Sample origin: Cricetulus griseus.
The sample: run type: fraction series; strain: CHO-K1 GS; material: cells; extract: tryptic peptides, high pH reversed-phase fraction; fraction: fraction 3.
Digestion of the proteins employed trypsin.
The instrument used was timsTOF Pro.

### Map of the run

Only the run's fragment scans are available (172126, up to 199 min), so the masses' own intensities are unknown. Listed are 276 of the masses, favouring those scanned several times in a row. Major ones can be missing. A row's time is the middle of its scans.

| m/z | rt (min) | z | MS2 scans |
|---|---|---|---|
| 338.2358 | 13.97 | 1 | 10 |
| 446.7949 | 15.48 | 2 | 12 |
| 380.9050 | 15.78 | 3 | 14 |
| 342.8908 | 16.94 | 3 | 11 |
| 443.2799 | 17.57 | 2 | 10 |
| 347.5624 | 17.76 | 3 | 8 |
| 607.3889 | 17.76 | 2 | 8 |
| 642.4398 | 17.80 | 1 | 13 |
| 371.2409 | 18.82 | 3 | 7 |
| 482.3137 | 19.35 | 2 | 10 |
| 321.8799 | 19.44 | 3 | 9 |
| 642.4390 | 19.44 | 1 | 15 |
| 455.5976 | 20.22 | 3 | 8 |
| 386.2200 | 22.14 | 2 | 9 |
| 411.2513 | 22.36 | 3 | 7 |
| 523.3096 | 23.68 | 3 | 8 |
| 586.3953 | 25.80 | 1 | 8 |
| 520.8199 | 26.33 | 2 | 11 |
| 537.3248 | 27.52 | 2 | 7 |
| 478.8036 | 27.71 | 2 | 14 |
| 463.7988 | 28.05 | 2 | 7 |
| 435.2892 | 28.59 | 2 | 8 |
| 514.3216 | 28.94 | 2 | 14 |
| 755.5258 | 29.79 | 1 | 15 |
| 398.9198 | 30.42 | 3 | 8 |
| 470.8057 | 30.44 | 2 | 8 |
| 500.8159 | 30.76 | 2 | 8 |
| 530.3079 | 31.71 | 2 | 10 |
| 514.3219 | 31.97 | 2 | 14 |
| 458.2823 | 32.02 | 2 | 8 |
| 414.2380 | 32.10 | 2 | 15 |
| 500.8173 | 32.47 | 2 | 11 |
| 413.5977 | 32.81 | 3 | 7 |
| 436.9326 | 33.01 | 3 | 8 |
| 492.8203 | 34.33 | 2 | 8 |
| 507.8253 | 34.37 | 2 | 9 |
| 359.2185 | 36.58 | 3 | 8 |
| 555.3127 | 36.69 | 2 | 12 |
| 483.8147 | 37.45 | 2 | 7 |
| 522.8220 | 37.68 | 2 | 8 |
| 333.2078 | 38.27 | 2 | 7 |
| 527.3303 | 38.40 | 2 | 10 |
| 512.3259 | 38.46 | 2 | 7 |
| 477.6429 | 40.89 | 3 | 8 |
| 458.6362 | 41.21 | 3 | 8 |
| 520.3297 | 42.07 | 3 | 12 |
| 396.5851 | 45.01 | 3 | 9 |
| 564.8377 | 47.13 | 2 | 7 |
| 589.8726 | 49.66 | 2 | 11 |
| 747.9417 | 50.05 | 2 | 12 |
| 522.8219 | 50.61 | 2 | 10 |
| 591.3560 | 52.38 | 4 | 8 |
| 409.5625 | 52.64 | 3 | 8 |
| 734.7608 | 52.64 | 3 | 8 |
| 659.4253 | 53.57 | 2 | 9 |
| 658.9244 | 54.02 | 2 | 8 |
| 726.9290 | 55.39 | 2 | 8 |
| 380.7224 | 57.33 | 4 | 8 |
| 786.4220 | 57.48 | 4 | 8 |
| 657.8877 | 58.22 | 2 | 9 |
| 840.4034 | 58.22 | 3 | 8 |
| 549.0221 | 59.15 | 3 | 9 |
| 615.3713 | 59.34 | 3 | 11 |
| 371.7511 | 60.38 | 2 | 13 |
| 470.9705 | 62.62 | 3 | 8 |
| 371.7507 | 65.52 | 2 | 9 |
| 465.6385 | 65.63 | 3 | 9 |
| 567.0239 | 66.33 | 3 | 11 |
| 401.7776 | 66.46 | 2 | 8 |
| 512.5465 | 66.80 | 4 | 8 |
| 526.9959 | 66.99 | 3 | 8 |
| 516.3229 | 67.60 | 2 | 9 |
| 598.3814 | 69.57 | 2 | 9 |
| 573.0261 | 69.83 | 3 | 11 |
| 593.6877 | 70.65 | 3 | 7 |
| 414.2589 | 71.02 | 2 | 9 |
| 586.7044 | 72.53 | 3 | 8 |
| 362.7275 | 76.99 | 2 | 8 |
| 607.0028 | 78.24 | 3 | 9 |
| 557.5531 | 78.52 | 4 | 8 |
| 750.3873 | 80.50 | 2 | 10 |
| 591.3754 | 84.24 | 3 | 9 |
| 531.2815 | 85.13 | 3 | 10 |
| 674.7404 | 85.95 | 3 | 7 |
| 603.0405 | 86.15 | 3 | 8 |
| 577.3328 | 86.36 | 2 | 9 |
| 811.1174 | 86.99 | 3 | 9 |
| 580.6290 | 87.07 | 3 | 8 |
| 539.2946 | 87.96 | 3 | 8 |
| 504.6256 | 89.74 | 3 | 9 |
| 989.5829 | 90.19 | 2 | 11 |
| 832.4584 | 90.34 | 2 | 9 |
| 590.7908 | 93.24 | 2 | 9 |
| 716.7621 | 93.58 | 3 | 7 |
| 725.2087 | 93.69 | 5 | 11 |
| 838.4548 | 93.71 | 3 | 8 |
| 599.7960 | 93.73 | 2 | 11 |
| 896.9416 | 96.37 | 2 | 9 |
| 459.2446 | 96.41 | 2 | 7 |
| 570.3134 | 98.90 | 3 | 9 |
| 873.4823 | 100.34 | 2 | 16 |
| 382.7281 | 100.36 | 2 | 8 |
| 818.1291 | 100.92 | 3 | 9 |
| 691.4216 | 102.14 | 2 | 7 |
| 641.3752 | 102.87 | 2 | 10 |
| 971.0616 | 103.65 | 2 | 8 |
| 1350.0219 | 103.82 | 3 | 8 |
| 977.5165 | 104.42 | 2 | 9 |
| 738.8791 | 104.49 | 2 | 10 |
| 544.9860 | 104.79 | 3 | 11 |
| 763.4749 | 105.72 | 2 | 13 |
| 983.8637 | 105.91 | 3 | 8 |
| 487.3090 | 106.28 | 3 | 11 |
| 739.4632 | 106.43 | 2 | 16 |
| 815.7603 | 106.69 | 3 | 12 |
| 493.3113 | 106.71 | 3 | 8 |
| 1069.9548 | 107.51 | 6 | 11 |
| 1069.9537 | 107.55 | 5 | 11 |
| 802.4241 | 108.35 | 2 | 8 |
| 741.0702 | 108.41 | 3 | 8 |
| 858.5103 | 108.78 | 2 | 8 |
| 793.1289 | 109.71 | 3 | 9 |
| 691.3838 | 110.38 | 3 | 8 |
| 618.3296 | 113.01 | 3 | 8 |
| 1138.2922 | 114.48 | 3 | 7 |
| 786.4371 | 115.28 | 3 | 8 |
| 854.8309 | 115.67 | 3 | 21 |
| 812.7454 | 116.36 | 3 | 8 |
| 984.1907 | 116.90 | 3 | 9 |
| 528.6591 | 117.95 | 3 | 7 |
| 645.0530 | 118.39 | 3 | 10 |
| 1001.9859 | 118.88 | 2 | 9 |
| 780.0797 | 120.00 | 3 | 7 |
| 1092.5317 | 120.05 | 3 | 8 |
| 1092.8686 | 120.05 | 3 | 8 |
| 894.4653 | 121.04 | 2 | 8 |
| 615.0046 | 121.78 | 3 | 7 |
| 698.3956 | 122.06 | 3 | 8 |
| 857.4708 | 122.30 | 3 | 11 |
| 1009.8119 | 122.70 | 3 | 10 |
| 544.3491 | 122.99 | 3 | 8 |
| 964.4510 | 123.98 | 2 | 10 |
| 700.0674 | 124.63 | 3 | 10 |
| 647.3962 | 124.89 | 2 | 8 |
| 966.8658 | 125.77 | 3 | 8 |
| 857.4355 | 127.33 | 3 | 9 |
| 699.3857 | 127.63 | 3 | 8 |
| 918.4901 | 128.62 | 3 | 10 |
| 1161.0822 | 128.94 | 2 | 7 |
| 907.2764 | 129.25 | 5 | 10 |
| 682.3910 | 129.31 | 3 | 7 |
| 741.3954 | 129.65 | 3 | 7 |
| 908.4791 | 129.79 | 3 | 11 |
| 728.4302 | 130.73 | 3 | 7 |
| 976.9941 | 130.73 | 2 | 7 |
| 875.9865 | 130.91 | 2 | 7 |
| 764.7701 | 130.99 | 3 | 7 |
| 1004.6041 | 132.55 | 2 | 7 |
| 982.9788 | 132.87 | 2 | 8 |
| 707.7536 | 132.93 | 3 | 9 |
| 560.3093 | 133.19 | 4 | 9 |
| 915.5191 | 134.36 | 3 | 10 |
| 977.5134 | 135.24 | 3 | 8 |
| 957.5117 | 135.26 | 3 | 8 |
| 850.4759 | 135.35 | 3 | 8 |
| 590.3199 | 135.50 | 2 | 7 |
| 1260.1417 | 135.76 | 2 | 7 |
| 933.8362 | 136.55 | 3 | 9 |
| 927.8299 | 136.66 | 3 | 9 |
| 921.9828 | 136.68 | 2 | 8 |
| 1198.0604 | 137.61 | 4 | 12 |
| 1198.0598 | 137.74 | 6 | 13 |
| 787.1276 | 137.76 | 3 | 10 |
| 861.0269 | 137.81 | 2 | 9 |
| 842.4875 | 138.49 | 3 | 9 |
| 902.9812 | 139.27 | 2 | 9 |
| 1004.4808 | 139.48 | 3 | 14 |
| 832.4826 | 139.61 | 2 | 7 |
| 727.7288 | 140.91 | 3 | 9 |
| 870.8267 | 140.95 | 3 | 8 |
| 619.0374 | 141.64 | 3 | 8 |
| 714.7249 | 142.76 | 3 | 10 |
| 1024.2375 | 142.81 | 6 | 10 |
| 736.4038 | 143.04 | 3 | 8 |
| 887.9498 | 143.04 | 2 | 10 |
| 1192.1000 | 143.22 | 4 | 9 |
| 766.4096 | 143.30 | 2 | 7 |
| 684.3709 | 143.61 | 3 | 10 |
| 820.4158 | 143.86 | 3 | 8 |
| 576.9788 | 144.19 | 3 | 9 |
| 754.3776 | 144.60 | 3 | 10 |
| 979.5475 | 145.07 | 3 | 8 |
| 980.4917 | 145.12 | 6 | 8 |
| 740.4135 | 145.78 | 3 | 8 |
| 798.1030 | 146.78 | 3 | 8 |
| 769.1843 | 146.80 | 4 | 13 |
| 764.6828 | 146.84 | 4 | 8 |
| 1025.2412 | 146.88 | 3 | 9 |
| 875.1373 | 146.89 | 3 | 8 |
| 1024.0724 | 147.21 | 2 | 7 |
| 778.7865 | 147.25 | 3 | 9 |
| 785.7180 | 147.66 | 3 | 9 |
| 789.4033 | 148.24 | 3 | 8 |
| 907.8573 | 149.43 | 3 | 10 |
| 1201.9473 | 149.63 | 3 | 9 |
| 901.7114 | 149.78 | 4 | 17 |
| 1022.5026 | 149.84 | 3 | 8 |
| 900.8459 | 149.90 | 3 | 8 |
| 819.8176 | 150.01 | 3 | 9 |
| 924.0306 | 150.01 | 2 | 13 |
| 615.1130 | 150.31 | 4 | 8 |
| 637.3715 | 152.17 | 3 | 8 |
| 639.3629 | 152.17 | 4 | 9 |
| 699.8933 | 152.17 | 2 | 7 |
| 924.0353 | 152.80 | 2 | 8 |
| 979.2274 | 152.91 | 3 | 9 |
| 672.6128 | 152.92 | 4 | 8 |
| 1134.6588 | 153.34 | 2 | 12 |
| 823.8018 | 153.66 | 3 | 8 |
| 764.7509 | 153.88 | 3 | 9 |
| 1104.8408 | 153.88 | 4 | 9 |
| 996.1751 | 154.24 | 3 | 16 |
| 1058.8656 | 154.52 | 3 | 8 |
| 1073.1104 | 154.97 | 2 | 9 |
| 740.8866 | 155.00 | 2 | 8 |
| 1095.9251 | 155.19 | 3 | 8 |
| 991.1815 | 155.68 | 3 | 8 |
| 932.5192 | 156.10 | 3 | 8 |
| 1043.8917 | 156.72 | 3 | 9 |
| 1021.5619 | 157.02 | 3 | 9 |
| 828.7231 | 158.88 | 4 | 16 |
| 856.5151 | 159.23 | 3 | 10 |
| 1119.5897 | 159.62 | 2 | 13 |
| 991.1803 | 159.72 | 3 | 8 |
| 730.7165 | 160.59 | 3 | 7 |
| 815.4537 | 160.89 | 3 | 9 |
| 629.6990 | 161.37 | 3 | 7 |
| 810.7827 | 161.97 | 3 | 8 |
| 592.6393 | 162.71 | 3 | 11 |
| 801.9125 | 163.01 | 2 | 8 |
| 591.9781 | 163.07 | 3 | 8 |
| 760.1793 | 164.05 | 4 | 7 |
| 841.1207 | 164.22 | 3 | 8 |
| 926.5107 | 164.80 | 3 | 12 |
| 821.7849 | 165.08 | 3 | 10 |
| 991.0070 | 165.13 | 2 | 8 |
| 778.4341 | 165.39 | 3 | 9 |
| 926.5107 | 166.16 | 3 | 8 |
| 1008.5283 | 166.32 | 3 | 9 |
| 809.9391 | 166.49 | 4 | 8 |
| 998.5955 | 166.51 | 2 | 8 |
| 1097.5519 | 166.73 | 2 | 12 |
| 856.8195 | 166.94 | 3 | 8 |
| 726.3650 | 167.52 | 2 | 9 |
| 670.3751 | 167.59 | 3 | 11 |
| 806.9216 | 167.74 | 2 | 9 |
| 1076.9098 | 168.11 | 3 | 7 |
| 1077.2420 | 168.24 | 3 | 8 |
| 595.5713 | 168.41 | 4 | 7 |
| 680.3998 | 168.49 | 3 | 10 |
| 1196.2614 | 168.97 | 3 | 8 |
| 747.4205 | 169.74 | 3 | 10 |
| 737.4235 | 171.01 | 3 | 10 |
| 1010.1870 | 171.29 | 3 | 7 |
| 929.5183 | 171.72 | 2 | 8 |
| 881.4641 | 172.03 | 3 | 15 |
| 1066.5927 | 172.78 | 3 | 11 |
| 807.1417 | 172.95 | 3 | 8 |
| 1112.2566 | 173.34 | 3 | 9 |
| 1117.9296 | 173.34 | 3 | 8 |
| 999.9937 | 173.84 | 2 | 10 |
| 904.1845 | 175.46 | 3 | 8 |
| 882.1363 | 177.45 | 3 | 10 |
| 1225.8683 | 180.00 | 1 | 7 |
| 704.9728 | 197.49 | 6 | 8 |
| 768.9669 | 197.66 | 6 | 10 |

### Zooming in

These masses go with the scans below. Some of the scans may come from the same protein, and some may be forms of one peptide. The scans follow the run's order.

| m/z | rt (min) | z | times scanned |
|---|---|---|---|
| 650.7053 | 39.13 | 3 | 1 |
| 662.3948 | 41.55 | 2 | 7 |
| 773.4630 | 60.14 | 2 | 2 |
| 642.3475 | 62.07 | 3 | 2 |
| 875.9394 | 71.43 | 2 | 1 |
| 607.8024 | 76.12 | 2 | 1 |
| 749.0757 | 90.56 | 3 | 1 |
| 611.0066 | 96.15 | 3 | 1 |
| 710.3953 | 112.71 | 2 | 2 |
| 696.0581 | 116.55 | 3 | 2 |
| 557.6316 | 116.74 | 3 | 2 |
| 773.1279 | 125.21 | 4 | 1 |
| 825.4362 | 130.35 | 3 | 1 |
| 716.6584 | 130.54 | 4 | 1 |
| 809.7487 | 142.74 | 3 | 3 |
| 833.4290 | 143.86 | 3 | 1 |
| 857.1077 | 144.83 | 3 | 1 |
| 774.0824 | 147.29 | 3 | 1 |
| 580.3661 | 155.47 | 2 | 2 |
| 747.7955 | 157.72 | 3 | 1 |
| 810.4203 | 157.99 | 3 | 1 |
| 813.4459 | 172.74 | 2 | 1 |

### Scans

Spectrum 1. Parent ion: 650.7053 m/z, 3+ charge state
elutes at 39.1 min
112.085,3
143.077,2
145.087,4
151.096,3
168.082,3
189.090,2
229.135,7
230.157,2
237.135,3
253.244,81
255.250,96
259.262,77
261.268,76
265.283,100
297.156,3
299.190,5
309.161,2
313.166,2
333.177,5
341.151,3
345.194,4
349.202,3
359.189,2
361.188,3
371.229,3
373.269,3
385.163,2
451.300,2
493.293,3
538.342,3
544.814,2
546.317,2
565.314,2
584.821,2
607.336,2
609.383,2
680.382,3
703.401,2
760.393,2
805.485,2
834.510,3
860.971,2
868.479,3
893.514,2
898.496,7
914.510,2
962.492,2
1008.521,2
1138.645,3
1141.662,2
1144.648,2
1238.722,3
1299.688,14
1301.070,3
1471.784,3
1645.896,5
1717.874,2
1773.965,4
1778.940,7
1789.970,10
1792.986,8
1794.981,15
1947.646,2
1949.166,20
Matched peaks: 538.342: y2, 609.383: y3, 834.510: y5, 493.293: b2, 607.336: b9^2+, 546.317: b3-H2O, 703.401: b4-NH3, 914.510: b6-NH3, 112.085: imm. R-NH3
Candidates:
1) [+304.2071]-STARPNGQPQASK[+304.2071] (fairly confident, 90%)
From: small monomeric GTPase (Rab5b, G3HRK4)

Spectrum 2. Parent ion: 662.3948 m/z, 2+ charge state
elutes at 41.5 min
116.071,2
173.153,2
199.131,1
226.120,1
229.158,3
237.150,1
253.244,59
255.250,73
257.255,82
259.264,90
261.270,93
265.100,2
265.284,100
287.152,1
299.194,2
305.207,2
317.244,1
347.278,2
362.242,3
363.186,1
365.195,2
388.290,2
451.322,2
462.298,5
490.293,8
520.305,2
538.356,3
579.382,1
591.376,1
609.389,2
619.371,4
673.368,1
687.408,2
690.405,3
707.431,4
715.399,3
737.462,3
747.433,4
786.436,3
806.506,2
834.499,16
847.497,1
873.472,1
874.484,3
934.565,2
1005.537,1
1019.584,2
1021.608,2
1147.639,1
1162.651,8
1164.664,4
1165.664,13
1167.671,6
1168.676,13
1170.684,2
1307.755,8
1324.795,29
Matched peaks: 451.322: y1, 538.356: y2, 609.389: y3, 737.462: y4, 834.499: y5, 362.242: b1, 490.293: b2, 715.399: b4, 786.436: b5, 873.472: b6, 591.376: y3-H2O, 462.298: a2, 687.408: a4
Candidates:
1) [+304.2071]-GQPQASK[+304.2071] (fairly confident, 85%)
From: small monomeric GTPase (Rab5b, G3HRK4)

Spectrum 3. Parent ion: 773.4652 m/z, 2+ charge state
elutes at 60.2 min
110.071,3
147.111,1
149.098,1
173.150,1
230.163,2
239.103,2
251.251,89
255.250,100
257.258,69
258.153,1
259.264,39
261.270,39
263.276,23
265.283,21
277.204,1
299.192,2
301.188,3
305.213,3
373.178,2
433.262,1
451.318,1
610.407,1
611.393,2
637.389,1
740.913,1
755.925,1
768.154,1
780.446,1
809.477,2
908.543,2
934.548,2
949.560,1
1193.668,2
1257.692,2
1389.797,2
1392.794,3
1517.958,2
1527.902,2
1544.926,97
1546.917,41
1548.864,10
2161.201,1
Matched peaks: nothing assigned
Candidates: unknown

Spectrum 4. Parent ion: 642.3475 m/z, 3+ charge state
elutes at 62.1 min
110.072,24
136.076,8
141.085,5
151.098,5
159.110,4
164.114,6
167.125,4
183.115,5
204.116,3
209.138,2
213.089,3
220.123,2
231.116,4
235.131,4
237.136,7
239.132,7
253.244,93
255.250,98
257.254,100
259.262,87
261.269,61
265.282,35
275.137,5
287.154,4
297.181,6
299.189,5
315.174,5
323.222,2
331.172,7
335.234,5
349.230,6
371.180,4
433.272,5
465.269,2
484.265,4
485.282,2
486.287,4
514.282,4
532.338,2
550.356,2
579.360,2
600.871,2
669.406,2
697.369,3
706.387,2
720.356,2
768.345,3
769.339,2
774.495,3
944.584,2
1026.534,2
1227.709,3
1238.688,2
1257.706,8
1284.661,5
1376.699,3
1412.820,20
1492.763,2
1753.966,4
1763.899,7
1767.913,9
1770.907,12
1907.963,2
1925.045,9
Matched peaks: 768.345: y7, 136.076: imm. Y
Candidates:
1) [+304.2071]-K[+304.2071]YQEAAAC[+57.0215]YGR (tentative, 40%)
From: E3 ubiquitin-protein ligase CHIP (A0A8C2MRQ3), if the peptide is right

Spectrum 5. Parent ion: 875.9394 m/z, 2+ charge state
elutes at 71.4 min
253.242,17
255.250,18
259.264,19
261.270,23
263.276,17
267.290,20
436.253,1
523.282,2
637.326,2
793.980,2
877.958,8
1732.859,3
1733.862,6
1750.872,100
Matched peaks: 436.253: b1, 523.282: b2, 637.326: b3, 1750.872: precursor
Candidates:
1) [+304.2071]-MSNPENC[+57.0215]YK[+304.2071] (fairly confident, 90%)
From: Gamma-tubulin complex component 3 (Tubgcp3, G3HK64)

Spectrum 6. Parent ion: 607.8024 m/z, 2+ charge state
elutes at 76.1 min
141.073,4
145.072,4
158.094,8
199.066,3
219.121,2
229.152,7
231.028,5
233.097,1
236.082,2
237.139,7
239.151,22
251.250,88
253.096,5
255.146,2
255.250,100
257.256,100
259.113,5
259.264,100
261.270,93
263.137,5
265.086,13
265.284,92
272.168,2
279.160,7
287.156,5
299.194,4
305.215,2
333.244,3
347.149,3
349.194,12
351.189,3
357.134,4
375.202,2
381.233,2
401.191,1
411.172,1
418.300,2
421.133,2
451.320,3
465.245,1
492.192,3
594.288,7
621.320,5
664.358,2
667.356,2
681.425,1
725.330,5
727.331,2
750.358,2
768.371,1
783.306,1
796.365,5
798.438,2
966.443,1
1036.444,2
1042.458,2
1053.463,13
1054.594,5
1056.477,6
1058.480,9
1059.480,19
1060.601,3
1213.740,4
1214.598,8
Matched peaks: 272.168: y2, 621.320: y5, 750.358: y6, 465.245: b1, 594.288: b2, 725.330: b3, 796.365: b4, 158.094: y1-NH3, 255.146: y2-NH3, 768.371: a4, 1214.598: precursor, 305.215: cleaved tag
Candidates:
1) [+304.2071]-C[+57.0215]EMAFPR (tentative, 55%)
From: Interleukin enhancer-binding factor 2 (H671_1g1486, A0A061ILZ8), if the peptide is right

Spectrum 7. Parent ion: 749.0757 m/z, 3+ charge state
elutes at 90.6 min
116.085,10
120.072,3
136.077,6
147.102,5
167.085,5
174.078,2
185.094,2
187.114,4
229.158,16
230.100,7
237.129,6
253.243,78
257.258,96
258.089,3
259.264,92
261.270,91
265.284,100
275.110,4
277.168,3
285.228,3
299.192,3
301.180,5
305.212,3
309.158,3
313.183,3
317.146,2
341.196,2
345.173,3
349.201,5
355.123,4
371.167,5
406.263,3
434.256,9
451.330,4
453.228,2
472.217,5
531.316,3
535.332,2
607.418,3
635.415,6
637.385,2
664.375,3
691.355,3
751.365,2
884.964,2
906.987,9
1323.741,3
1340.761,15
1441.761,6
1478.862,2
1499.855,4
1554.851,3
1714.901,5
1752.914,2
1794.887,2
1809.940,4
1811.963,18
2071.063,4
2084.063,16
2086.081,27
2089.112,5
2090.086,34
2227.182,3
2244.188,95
Matched peaks: 607.418: y2, 1340.761: y9, 1554.851: y11, 1714.901: y12, 1811.963: y13, 434.256: b1, 531.316: b2, 1794.887: b13, 1323.741: y9-NH3, 406.263: a1, 136.077: imm. Y, 305.212: cleaved tag
Candidates:
1) [+304.2071]-EPC[+57.0215]ITPSGITYDRK[+304.2071] (doubtful, 30%)
From: E3 ubiquitin-protein ligase CHIP (A0A8C2MRQ3), if the peptide is right

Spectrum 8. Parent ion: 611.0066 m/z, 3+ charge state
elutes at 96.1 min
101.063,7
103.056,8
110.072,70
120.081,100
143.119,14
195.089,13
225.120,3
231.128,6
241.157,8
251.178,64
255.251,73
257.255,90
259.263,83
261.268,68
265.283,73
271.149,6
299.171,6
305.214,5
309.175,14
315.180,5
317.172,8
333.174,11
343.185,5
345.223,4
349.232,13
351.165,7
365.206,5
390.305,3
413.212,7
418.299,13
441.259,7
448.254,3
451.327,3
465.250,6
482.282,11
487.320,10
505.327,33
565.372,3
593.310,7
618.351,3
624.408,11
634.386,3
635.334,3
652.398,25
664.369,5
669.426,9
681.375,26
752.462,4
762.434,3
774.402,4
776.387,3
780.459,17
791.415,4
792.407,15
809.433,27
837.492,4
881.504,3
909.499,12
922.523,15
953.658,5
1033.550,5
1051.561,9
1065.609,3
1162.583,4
Matched peaks: 345.223: y3, 482.282: y4, 681.375: y6, 809.433: y7, 922.523: y8, 1051.561: y9, 418.299: b1, 505.327: b2, 652.398: b3, 780.459: b4, 909.499: b5, 465.250: y4-NH3, 593.310: y5-NH3, 792.407: y7-NH3, 1033.550: y9-H2O, 1162.583: y10-NH3, 487.320: b2-H2O, 634.386: b3-H2O, 762.434: b4-H2O, 390.305: a1, 624.408: a3, 752.462: a4, 881.504: a5, 110.072: imm. H, 120.081: imm. F, 305.214: cleaved tag
Candidates:
1) [+304.2071]-LSFQELQAQHGIR (confident, 99%)
From: Semaphorin-3B (Sema3b, G3H8C9)

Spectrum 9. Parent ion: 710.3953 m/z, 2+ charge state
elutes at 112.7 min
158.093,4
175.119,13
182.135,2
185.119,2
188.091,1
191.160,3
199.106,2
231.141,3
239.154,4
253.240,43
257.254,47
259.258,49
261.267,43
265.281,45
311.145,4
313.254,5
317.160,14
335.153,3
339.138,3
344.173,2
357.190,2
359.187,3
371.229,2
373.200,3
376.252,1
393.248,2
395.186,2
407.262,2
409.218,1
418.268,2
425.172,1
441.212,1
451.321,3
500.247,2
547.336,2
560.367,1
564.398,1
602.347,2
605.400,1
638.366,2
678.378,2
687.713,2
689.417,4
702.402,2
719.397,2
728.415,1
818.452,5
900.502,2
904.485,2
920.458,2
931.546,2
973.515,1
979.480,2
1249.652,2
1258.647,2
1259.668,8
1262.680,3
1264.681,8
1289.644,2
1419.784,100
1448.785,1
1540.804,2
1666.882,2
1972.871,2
Matched peaks: 175.119: y1, 602.347: y4, 973.515: y7, 376.252: b1, 560.367: b3, 689.417: b4, 818.452: b5, 931.546: b6, 158.093: y1-NH3, 344.173: y2-NH3, 357.190: y5-H2O^2+
Candidates:
1) [+304.2071]-AALEELQWR (fairly confident, 90%)
From: Gamma-tubulin complex component 3 (Tubgcp3, G3HK64)

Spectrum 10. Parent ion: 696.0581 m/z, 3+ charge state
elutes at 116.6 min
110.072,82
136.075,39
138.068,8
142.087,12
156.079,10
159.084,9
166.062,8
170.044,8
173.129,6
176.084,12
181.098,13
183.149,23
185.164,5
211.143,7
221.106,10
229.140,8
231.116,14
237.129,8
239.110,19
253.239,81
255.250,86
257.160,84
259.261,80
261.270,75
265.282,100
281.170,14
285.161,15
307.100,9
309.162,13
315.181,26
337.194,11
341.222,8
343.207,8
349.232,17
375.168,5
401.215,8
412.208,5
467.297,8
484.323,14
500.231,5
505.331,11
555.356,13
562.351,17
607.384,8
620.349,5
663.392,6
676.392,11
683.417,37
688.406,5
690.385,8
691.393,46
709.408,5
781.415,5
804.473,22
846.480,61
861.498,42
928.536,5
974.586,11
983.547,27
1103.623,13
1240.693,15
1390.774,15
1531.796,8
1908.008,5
Matched peaks: 484.323: y4, 555.356: y5, 683.417: y6, 846.480: y7, 983.547: y8, 505.331: b2, 562.351: b3, 691.393: b4, 804.473: b5, 861.498: b6, 974.586: b7, 1103.623: b8, 1240.693: b9, 1531.796: b11, 257.160: y2-NH3, 467.297: y4-NH3, 690.385: precursor-NH3^3+, 183.149: int. PL-CO, 211.143: int. PL, 110.072: imm. H, 136.075: imm. Y
Candidates:
1) [+304.2071]-SLGELGLEHYQAPLVR (confident, 99%)
From: Opioid growth factor receptor (Ogfr, A0A8C2MI17)

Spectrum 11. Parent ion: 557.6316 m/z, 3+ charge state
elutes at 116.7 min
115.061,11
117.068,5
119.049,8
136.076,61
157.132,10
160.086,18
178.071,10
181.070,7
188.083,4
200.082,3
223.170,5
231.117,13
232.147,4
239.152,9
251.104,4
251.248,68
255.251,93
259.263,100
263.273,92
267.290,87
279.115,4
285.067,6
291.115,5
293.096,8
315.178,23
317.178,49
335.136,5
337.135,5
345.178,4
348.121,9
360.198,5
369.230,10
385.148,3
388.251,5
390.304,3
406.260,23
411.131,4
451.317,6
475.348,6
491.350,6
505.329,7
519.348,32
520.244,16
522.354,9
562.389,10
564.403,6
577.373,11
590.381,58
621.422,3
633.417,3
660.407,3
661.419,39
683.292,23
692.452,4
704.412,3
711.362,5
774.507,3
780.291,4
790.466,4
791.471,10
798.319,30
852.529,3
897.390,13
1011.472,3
Matched peaks: 360.198: y3, 683.292: y5, 798.319: y6, 897.390: y7, 406.260: b1, 519.348: b2, 590.381: b3, 661.419: b4, 774.507: b5, 491.350: a2, 562.389: a3, 136.076: imm. Y
Candidates:
1) [+304.2071]-TLAALVDYC[+57.0215]QGR (confident, 99%)
From: Gamma-tubulin complex component 3 (Tubgcp3, G3HK64)

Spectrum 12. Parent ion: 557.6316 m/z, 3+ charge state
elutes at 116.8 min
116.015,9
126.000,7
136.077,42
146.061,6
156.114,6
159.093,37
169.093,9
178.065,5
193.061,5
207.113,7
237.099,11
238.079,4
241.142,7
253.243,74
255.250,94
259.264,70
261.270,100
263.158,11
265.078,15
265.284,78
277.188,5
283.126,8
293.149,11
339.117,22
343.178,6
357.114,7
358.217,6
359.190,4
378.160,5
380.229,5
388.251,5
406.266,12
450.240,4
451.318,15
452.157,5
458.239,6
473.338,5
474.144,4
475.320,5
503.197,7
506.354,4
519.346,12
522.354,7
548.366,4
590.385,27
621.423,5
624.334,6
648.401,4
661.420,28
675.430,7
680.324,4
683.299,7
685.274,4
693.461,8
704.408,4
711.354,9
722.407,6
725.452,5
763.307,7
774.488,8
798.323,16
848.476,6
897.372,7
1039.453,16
The same precursor as scan 11 and at about the same time. Shared peaks include scan 11's b1, b2, b3, b4, y5, y6 and y7.
Matched peaks: 683.299: y5, 798.323: y6, 897.372: y7, 406.266: b1, 519.346: b2, 590.385: b3, 661.420: b4, 343.178: y3-NH3, 503.197: y4-NH3, 136.077: imm. Y
Candidates:
1) [+304.2071]-TLAALVDYC[+57.0215]QGR (confident, 99%)
From: Gamma-tubulin complex component 3 (Tubgcp3, G3HK64)

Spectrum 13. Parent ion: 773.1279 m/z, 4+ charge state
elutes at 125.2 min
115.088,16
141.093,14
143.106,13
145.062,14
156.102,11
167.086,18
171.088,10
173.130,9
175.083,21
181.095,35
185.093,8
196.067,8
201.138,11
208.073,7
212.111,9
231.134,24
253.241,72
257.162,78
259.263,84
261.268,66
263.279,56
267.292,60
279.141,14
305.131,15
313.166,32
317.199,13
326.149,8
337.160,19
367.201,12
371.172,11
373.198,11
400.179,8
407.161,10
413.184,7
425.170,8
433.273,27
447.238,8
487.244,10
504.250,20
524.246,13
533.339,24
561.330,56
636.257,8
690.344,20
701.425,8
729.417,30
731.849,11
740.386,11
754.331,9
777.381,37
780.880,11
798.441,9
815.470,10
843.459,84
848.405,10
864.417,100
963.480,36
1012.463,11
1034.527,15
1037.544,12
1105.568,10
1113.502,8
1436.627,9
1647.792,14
Matched peaks: nothing assigned
Candidates: no reliable match
Several fragments fit a peptide of similar m/z: [+304.2071]-QQPANPNPDETVASTMAAVSSSVGSGQR, 4+, precursor 773.38. Ions: 504.250: y5, 561.330: b2, 729.417: b4, 777.381: y8, 843.459: b5, 864.417: y9, 963.480: y10, 1034.527: y11

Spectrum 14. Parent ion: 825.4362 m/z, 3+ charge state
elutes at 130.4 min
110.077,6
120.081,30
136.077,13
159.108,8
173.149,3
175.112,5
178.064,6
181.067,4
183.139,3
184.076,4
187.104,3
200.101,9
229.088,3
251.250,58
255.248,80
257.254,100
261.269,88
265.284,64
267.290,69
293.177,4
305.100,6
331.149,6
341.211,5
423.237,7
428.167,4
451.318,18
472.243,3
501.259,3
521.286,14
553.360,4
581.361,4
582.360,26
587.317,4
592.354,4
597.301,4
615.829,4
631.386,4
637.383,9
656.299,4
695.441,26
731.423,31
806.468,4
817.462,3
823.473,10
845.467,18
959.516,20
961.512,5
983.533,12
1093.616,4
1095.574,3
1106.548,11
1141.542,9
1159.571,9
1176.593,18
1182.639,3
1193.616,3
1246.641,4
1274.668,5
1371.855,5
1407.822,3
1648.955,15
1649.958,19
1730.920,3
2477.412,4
Matched peaks: 451.318: y1, 582.360: y2, 695.441: y3, 983.533: y5, 1182.639: y7, 521.286: b2, 731.423: b4, 845.467: b5, 959.516: b6, 1193.616: b8, 806.468: y4-NH3, 1176.593: b8-NH3, 1274.668: b9-H2O, 120.081: imm. F
Candidates:
1) [+304.2071]-ESPLNNFSVAQC[+57.0215]QLMK[+304.2071] (confident, 99%)
From: RAC-alpha serine/threonine-protein kinase (H671_5g14818, A0A061I5M7)

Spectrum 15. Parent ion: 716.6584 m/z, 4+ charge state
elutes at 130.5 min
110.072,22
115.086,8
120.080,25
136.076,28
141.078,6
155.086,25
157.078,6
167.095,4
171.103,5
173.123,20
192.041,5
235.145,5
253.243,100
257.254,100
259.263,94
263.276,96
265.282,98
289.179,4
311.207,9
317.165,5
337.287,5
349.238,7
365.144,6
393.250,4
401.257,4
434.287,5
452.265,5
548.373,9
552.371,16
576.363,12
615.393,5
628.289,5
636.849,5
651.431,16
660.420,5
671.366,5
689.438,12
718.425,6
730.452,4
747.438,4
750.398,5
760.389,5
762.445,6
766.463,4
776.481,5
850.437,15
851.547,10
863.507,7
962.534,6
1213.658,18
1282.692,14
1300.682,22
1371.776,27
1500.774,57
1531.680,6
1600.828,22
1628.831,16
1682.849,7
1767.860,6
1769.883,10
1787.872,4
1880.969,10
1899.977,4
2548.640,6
Matched peaks: 552.371: y2, 651.431: y3, 851.547: y5, 1213.658: b8, 1300.682: b9, 1500.774: b11, 1628.831: b12, 850.437: b13^2+, 1899.977: b15, 434.287: y1-NH3, 1282.692: b9-H2O, 1682.849: b13-NH3, 1769.883: b14-NH3, 1600.828: a12
Candidates:
1) [+304.2071]-RNQDLAPNSAEQASILSLVTK[+304.2071] (fairly confident, 90%)
From: Interleukin enhancer-binding factor 2 (H671_1g1486, A0A061ILZ8)

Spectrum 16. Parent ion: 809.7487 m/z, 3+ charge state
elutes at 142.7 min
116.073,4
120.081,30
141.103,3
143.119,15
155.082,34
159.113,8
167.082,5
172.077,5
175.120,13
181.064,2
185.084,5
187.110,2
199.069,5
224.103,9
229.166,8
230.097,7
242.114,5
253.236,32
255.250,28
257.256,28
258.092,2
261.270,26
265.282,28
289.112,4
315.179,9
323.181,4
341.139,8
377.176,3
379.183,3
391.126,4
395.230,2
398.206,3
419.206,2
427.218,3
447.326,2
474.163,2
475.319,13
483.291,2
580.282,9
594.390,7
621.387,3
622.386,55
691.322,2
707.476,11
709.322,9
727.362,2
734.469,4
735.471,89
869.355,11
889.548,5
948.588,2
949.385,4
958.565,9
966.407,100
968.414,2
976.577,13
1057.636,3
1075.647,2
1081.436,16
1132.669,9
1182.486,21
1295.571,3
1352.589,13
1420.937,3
Matched peaks: 175.120: y1, 580.282: y5, 709.322: y6, 869.355: y7, 966.407: y8, 1081.436: y9, 1182.486: y10, 1295.571: y11, 1352.589: y12, 475.319: b2, 622.386: b3, 735.471: b4, 889.548: b6, 976.577: b7, 1075.647: b8, 1132.669: b9, 419.206: y3-NH3, 691.322: y6-H2O, 949.385: y8-NH3, 958.565: b7-H2O, 1057.636: b8-H2O, 447.326: a2, 594.390: a3, 707.476: a4, 948.588: a7, 155.082: int. PG, 224.103: int. PGS-H2O, 230.097: int. PC[+57.0215]-CO, 242.114: int. PGS, 258.092: int. PC[+57.0215], 398.206: int. PGSVG, 427.218: int. ITDP, 474.163: int. TDPC[+57.0215], 120.081: imm. F
Candidates:
1) [+304.2071]-GLFLPGSVGITDPC[+57.0215]ESGNFR (confident, 99%)
From: Interleukin enhancer-binding factor 2 (H671_1g1486, A0A061ILZ8)

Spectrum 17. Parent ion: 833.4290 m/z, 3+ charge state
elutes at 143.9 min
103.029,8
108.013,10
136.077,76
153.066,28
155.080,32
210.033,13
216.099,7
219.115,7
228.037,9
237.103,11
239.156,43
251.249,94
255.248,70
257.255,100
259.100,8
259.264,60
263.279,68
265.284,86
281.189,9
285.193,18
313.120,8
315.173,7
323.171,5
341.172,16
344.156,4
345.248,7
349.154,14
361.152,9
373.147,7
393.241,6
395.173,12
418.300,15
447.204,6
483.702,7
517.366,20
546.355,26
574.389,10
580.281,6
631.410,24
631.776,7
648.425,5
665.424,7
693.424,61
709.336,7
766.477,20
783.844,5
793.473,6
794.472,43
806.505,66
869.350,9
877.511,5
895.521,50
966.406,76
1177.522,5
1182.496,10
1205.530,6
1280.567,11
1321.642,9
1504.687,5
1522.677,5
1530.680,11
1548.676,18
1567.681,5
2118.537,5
Against scan 16, the neutral mass is about 71.04 Da heavier. Shared peaks include that scan's y5, y7 and y8. Shifted by that mass: scan 16's b2 to 546.355 (b3 here), b3 to 693.424 (b4 here), b4 to 806.505 (b5 here).
Matched peaks: 580.281: y5, 869.350: y7, 966.406: y8, 483.702: y8^2+, 546.355: b3, 693.424: b4, 806.505: b5, 665.424: a4
Candidates:
1) [+304.2071]-AGLFLPGSVGITDPC[+57.0215]ESGNFR (fairly confident, 90%)
From: Interleukin enhancer-binding factor 2 (H671_1g1486, A0A061ILZ8)

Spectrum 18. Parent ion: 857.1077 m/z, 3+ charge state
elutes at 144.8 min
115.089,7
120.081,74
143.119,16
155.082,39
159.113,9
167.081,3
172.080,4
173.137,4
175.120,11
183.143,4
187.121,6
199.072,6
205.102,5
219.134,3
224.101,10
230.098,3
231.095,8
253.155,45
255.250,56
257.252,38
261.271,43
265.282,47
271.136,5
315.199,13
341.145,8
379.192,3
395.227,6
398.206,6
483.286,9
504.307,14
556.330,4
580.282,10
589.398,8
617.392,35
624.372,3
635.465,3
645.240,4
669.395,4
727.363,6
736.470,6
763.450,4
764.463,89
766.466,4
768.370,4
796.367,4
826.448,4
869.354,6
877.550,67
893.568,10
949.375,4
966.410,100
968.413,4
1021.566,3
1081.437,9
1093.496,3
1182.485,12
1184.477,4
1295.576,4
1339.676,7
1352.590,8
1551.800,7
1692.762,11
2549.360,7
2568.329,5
Relative to scan 17, this peptide measures about 71.04 Da heavier. Shared peaks include scan 17's y5, y7 and y8. Shifted by that mass: scan 17's b3 to 617.392 (b4 here), b4 to 764.463 (b5 here), b5 to 877.550 (b6 here).
Matched peaks: 175.120: y1, 580.282: y5, 869.354: y7, 966.410: y8, 1081.437: y9, 1182.485: y10, 1295.576: y11, 1352.590: y12, 1692.762: y16, 504.307: b3, 617.392: b4, 764.463: b5, 877.550: b6, 949.375: y8-NH3, 589.398: a4, 736.470: a5, 155.082: int. PG, 398.206: int. PGSVG, 120.081: imm. F
Candidates:
1) [+304.2071]-AAGLFLPGSVGITDPC[+57.0215]ESGNFR (confident, 99%)
From: Interleukin enhancer-binding factor 2 (H671_1g1486, A0A061ILZ8)

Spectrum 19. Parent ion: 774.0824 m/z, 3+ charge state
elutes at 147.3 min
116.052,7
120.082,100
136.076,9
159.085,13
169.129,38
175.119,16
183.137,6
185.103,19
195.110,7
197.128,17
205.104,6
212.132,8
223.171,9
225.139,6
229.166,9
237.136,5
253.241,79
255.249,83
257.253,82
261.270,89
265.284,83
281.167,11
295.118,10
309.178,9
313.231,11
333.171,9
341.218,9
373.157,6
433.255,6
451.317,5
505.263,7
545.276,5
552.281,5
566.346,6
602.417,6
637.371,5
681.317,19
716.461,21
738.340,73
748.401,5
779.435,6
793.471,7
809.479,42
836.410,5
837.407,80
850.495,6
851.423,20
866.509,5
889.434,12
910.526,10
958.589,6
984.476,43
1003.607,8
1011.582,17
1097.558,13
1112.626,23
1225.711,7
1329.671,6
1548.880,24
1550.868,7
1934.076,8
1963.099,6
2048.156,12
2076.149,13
Matched peaks: 175.119: y1, 889.434: y8, 602.417: b3, 716.461: b4, 958.589: b6
Candidates:
1) [+304.2071]-IALNLEEC[+57.0215]ALSSVSQEPR (doubtful, 30%)
2) [+304.2071]-C[+57.0215]SVEAK[+304.2071]MSSGRETLR as its M+1 isotope (doubtful, 25%)
More than one sequence is compatible with the scan.
From: Opioid growth factor receptor (Ogfr, A0A8C2MI17), if the peptide is right

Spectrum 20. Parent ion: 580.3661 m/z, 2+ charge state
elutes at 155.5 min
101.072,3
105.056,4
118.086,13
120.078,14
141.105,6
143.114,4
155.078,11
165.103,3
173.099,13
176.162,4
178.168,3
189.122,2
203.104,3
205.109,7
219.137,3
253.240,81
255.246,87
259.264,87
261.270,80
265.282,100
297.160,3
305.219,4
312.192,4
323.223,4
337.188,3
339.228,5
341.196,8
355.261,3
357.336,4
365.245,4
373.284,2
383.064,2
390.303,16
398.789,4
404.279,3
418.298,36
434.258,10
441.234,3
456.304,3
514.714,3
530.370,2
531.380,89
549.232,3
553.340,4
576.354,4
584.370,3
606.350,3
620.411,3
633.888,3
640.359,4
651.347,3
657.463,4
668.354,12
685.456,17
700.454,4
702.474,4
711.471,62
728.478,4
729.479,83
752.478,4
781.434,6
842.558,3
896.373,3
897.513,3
Matched peaks: 118.086: y1, 189.122: y2, 418.298: b1, 531.380: b2, 729.479: b4, 842.558: b5, 711.471: b4-H2O, 390.303: a1, 312.192: int. LPT, 441.234: int. PTLE
Candidates:
1) [+304.2071]-ILPTLEAV (confident, 98%)
From: Interleukin enhancer-binding factor 2 (H671_1g1486, A0A061ILZ8)

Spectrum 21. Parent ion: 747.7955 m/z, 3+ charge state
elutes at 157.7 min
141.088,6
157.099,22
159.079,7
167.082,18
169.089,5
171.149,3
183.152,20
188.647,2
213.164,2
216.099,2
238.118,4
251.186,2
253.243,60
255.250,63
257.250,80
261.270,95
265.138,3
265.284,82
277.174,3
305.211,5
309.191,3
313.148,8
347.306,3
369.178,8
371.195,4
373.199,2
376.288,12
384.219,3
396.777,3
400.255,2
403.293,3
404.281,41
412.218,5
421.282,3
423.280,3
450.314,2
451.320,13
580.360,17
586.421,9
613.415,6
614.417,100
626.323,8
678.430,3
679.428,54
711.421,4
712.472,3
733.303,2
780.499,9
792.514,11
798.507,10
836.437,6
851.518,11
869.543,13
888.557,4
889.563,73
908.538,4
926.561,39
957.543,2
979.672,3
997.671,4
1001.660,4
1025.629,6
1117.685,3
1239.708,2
Matched peaks: 451.320: y1, 580.360: y2, 679.428: y3, 792.514: y4, 889.563: y5, 1117.685: y7, 404.281: b1, 614.417: b3, 798.507: b5, 869.543: b6, 926.561: b7, 1025.629: b8, 1239.708: b10, 780.499: b5-H2O, 851.518: b6-H2O, 908.538: b7-H2O, 376.288: a1, 586.421: a3, 216.099: int. SAG, 313.148: int. PSAG, 412.218: int. PSAGV, 305.211: cleaved tag
Candidates:
1) [+304.2071]-VPLPSAGVVDIPIVEK[+304.2071] (confident, 99%)
From: Pseudouridylate synthase RPUSD4, mitochondrial (Rpusd4, G3HFJ7)

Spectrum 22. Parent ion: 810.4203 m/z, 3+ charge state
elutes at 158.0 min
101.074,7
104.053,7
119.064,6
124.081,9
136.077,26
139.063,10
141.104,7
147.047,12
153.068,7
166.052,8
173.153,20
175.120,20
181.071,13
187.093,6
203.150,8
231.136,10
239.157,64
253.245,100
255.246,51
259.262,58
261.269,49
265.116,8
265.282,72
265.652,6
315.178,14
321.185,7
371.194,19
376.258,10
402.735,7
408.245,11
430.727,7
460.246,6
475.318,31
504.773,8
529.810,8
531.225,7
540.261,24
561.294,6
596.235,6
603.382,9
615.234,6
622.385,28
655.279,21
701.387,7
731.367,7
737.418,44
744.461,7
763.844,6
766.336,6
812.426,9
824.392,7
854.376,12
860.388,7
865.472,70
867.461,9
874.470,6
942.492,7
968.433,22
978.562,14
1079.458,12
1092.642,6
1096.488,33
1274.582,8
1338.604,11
Matched peaks: 175.120: y1, 540.261: y4, 655.279: y5, 854.376: y7, 968.433: y8, 1096.488: y9, 1338.604: y11, 376.258: b1, 475.318: b2, 622.385: b3, 737.418: b4, 865.472: b5, 978.562: b6, 1079.458: y9-NH3, 371.194: int. ELQ, 104.053: imm. M, 136.077: imm. Y
Candidates:
1) [+304.2071]-AVFDQIIELQNAQDAMYR (confident, 99%)
From: Gamma-tubulin complex component 3 (Tubgcp3, G3HK64)

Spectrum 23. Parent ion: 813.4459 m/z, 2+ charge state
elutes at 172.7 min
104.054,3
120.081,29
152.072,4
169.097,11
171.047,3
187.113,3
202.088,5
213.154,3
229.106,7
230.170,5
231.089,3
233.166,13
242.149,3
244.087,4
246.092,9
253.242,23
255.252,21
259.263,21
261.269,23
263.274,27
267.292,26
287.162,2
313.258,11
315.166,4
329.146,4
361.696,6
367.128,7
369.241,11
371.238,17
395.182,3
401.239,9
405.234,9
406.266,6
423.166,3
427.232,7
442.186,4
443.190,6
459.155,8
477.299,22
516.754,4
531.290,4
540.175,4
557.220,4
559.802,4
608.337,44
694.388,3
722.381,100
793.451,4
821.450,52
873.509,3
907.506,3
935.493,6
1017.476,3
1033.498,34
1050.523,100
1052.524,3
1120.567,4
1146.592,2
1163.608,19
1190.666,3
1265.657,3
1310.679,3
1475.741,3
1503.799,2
Matched peaks: 406.266: b1, 477.299: b2, 608.337: b3, 722.381: b4, 821.450: b5, 935.493: b6, 1050.523: b7, 1163.608: b8, 1310.679: b9, 1033.498: b7-NH3, 1146.592: b8-NH3, 694.388: a4, 793.451: a5, 246.092: int. MN, 329.146: int. VND, 443.190: int. NVND, 104.054: imm. M, 120.081: imm. F
Candidates:
1) [+304.2071]-TAMNVNDLFLAI (confident, 99%)
From: small monomeric GTPase (Rab5b, G3HRK4)

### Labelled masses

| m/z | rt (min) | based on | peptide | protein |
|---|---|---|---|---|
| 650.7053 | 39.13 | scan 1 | [+304.2071]-STARPNGQPQASK[+304.2071] | Rab5b |
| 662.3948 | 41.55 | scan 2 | [+304.2071]-GQPQASK[+304.2071] | Rab5b |
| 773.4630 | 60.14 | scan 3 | no label | - |
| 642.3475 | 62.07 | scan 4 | [+304.2071]-K[+304.2071]YQEAAAC[+57.0215]YGR (only a guess) | E3 ubiquitin-protein ligase CHIP (A0A8C2MRQ3), if the peptide is right |
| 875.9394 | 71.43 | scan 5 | [+304.2071]-MSNPENC[+57.0215]YK[+304.2071] | Tubgcp3 |
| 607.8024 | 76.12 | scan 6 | [+304.2071]-C[+57.0215]EMAFPR (uncertain) | Interleukin enhancer-binding factor 2 (A0A061ILZ8), if the peptide is right |
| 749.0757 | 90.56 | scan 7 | [+304.2071]-EPC[+57.0215]ITPSGITYDRK[+304.2071] (only a guess) | E3 ubiquitin-protein ligase CHIP (A0A8C2MRQ3), if the peptide is right |
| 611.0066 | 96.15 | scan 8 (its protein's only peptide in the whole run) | [+304.2071]-LSFQELQAQHGIR | Sema3b (rests on one peptide) |
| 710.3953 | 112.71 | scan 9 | [+304.2071]-AALEELQWR | Tubgcp3 |
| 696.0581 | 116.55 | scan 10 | [+304.2071]-SLGELGLEHYQAPLVR | Ogfr |
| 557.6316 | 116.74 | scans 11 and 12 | [+304.2071]-TLAALVDYC[+57.0215]QGR | Tubgcp3 |
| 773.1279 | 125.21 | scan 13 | no label | - |
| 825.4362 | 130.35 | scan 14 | [+304.2071]-ESPLNNFSVAQC[+57.0215]QLMK[+304.2071] | RAC-alpha serine/threonine-protein kinase (A0A061I5M7) |
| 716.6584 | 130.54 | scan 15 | [+304.2071]-RNQDLAPNSAEQASILSLVTK[+304.2071] | Interleukin enhancer-binding factor 2 (A0A061ILZ8) |
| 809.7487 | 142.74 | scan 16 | [+304.2071]-GLFLPGSVGITDPC[+57.0215]ESGNFR | Interleukin enhancer-binding factor 2 (A0A061ILZ8) |
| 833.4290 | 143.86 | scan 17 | [+304.2071]-AGLFLPGSVGITDPC[+57.0215]ESGNFR | Interleukin enhancer-binding factor 2 (A0A061ILZ8) |
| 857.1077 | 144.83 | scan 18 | [+304.2071]-AAGLFLPGSVGITDPC[+57.0215]ESGNFR | Interleukin enhancer-binding factor 2 (A0A061ILZ8) |
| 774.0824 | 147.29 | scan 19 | [+304.2071]-IALNLEEC[+57.0215]ALSSVSQEPR (only a guess) | Ogfr, if the peptide is right |
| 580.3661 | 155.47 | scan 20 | [+304.2071]-ILPTLEAV | Interleukin enhancer-binding factor 2 (A0A061ILZ8) |
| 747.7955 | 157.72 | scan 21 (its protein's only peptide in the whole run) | [+304.2071]-VPLPSAGVVDIPIVEK[+304.2071] | Rpusd4 (rests on one peptide) |
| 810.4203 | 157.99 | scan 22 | [+304.2071]-AVFDQIIELQNAQDAMYR | Tubgcp3 |
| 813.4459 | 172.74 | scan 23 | [+304.2071]-TAMNVNDLFLAI | Rab5b |

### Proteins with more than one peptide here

- Scans 1, 2 and 23: 3 peptides of small monomeric GTPase (Rab5b, G3HRK4). These scans cover residues 5-17 and 166-177 of its 215 residues.
- Scans 5, 9, 11, 12 and 22: 4 peptides of Gamma-tubulin complex component 3 (Tubgcp3, G3HK64). These scans cover residues 266-274, 378-389 and 775-801 of its 905 residues.
- Scans 15, 16, 17, 18 and 20: 5 peptides of Interleukin enhancer-binding factor 2 (H671_1g1486, A0A061ILZ8). These scans cover residues 64-84, 132-139 and 280-301 of its 394 residues. Scan 6 may belong here too.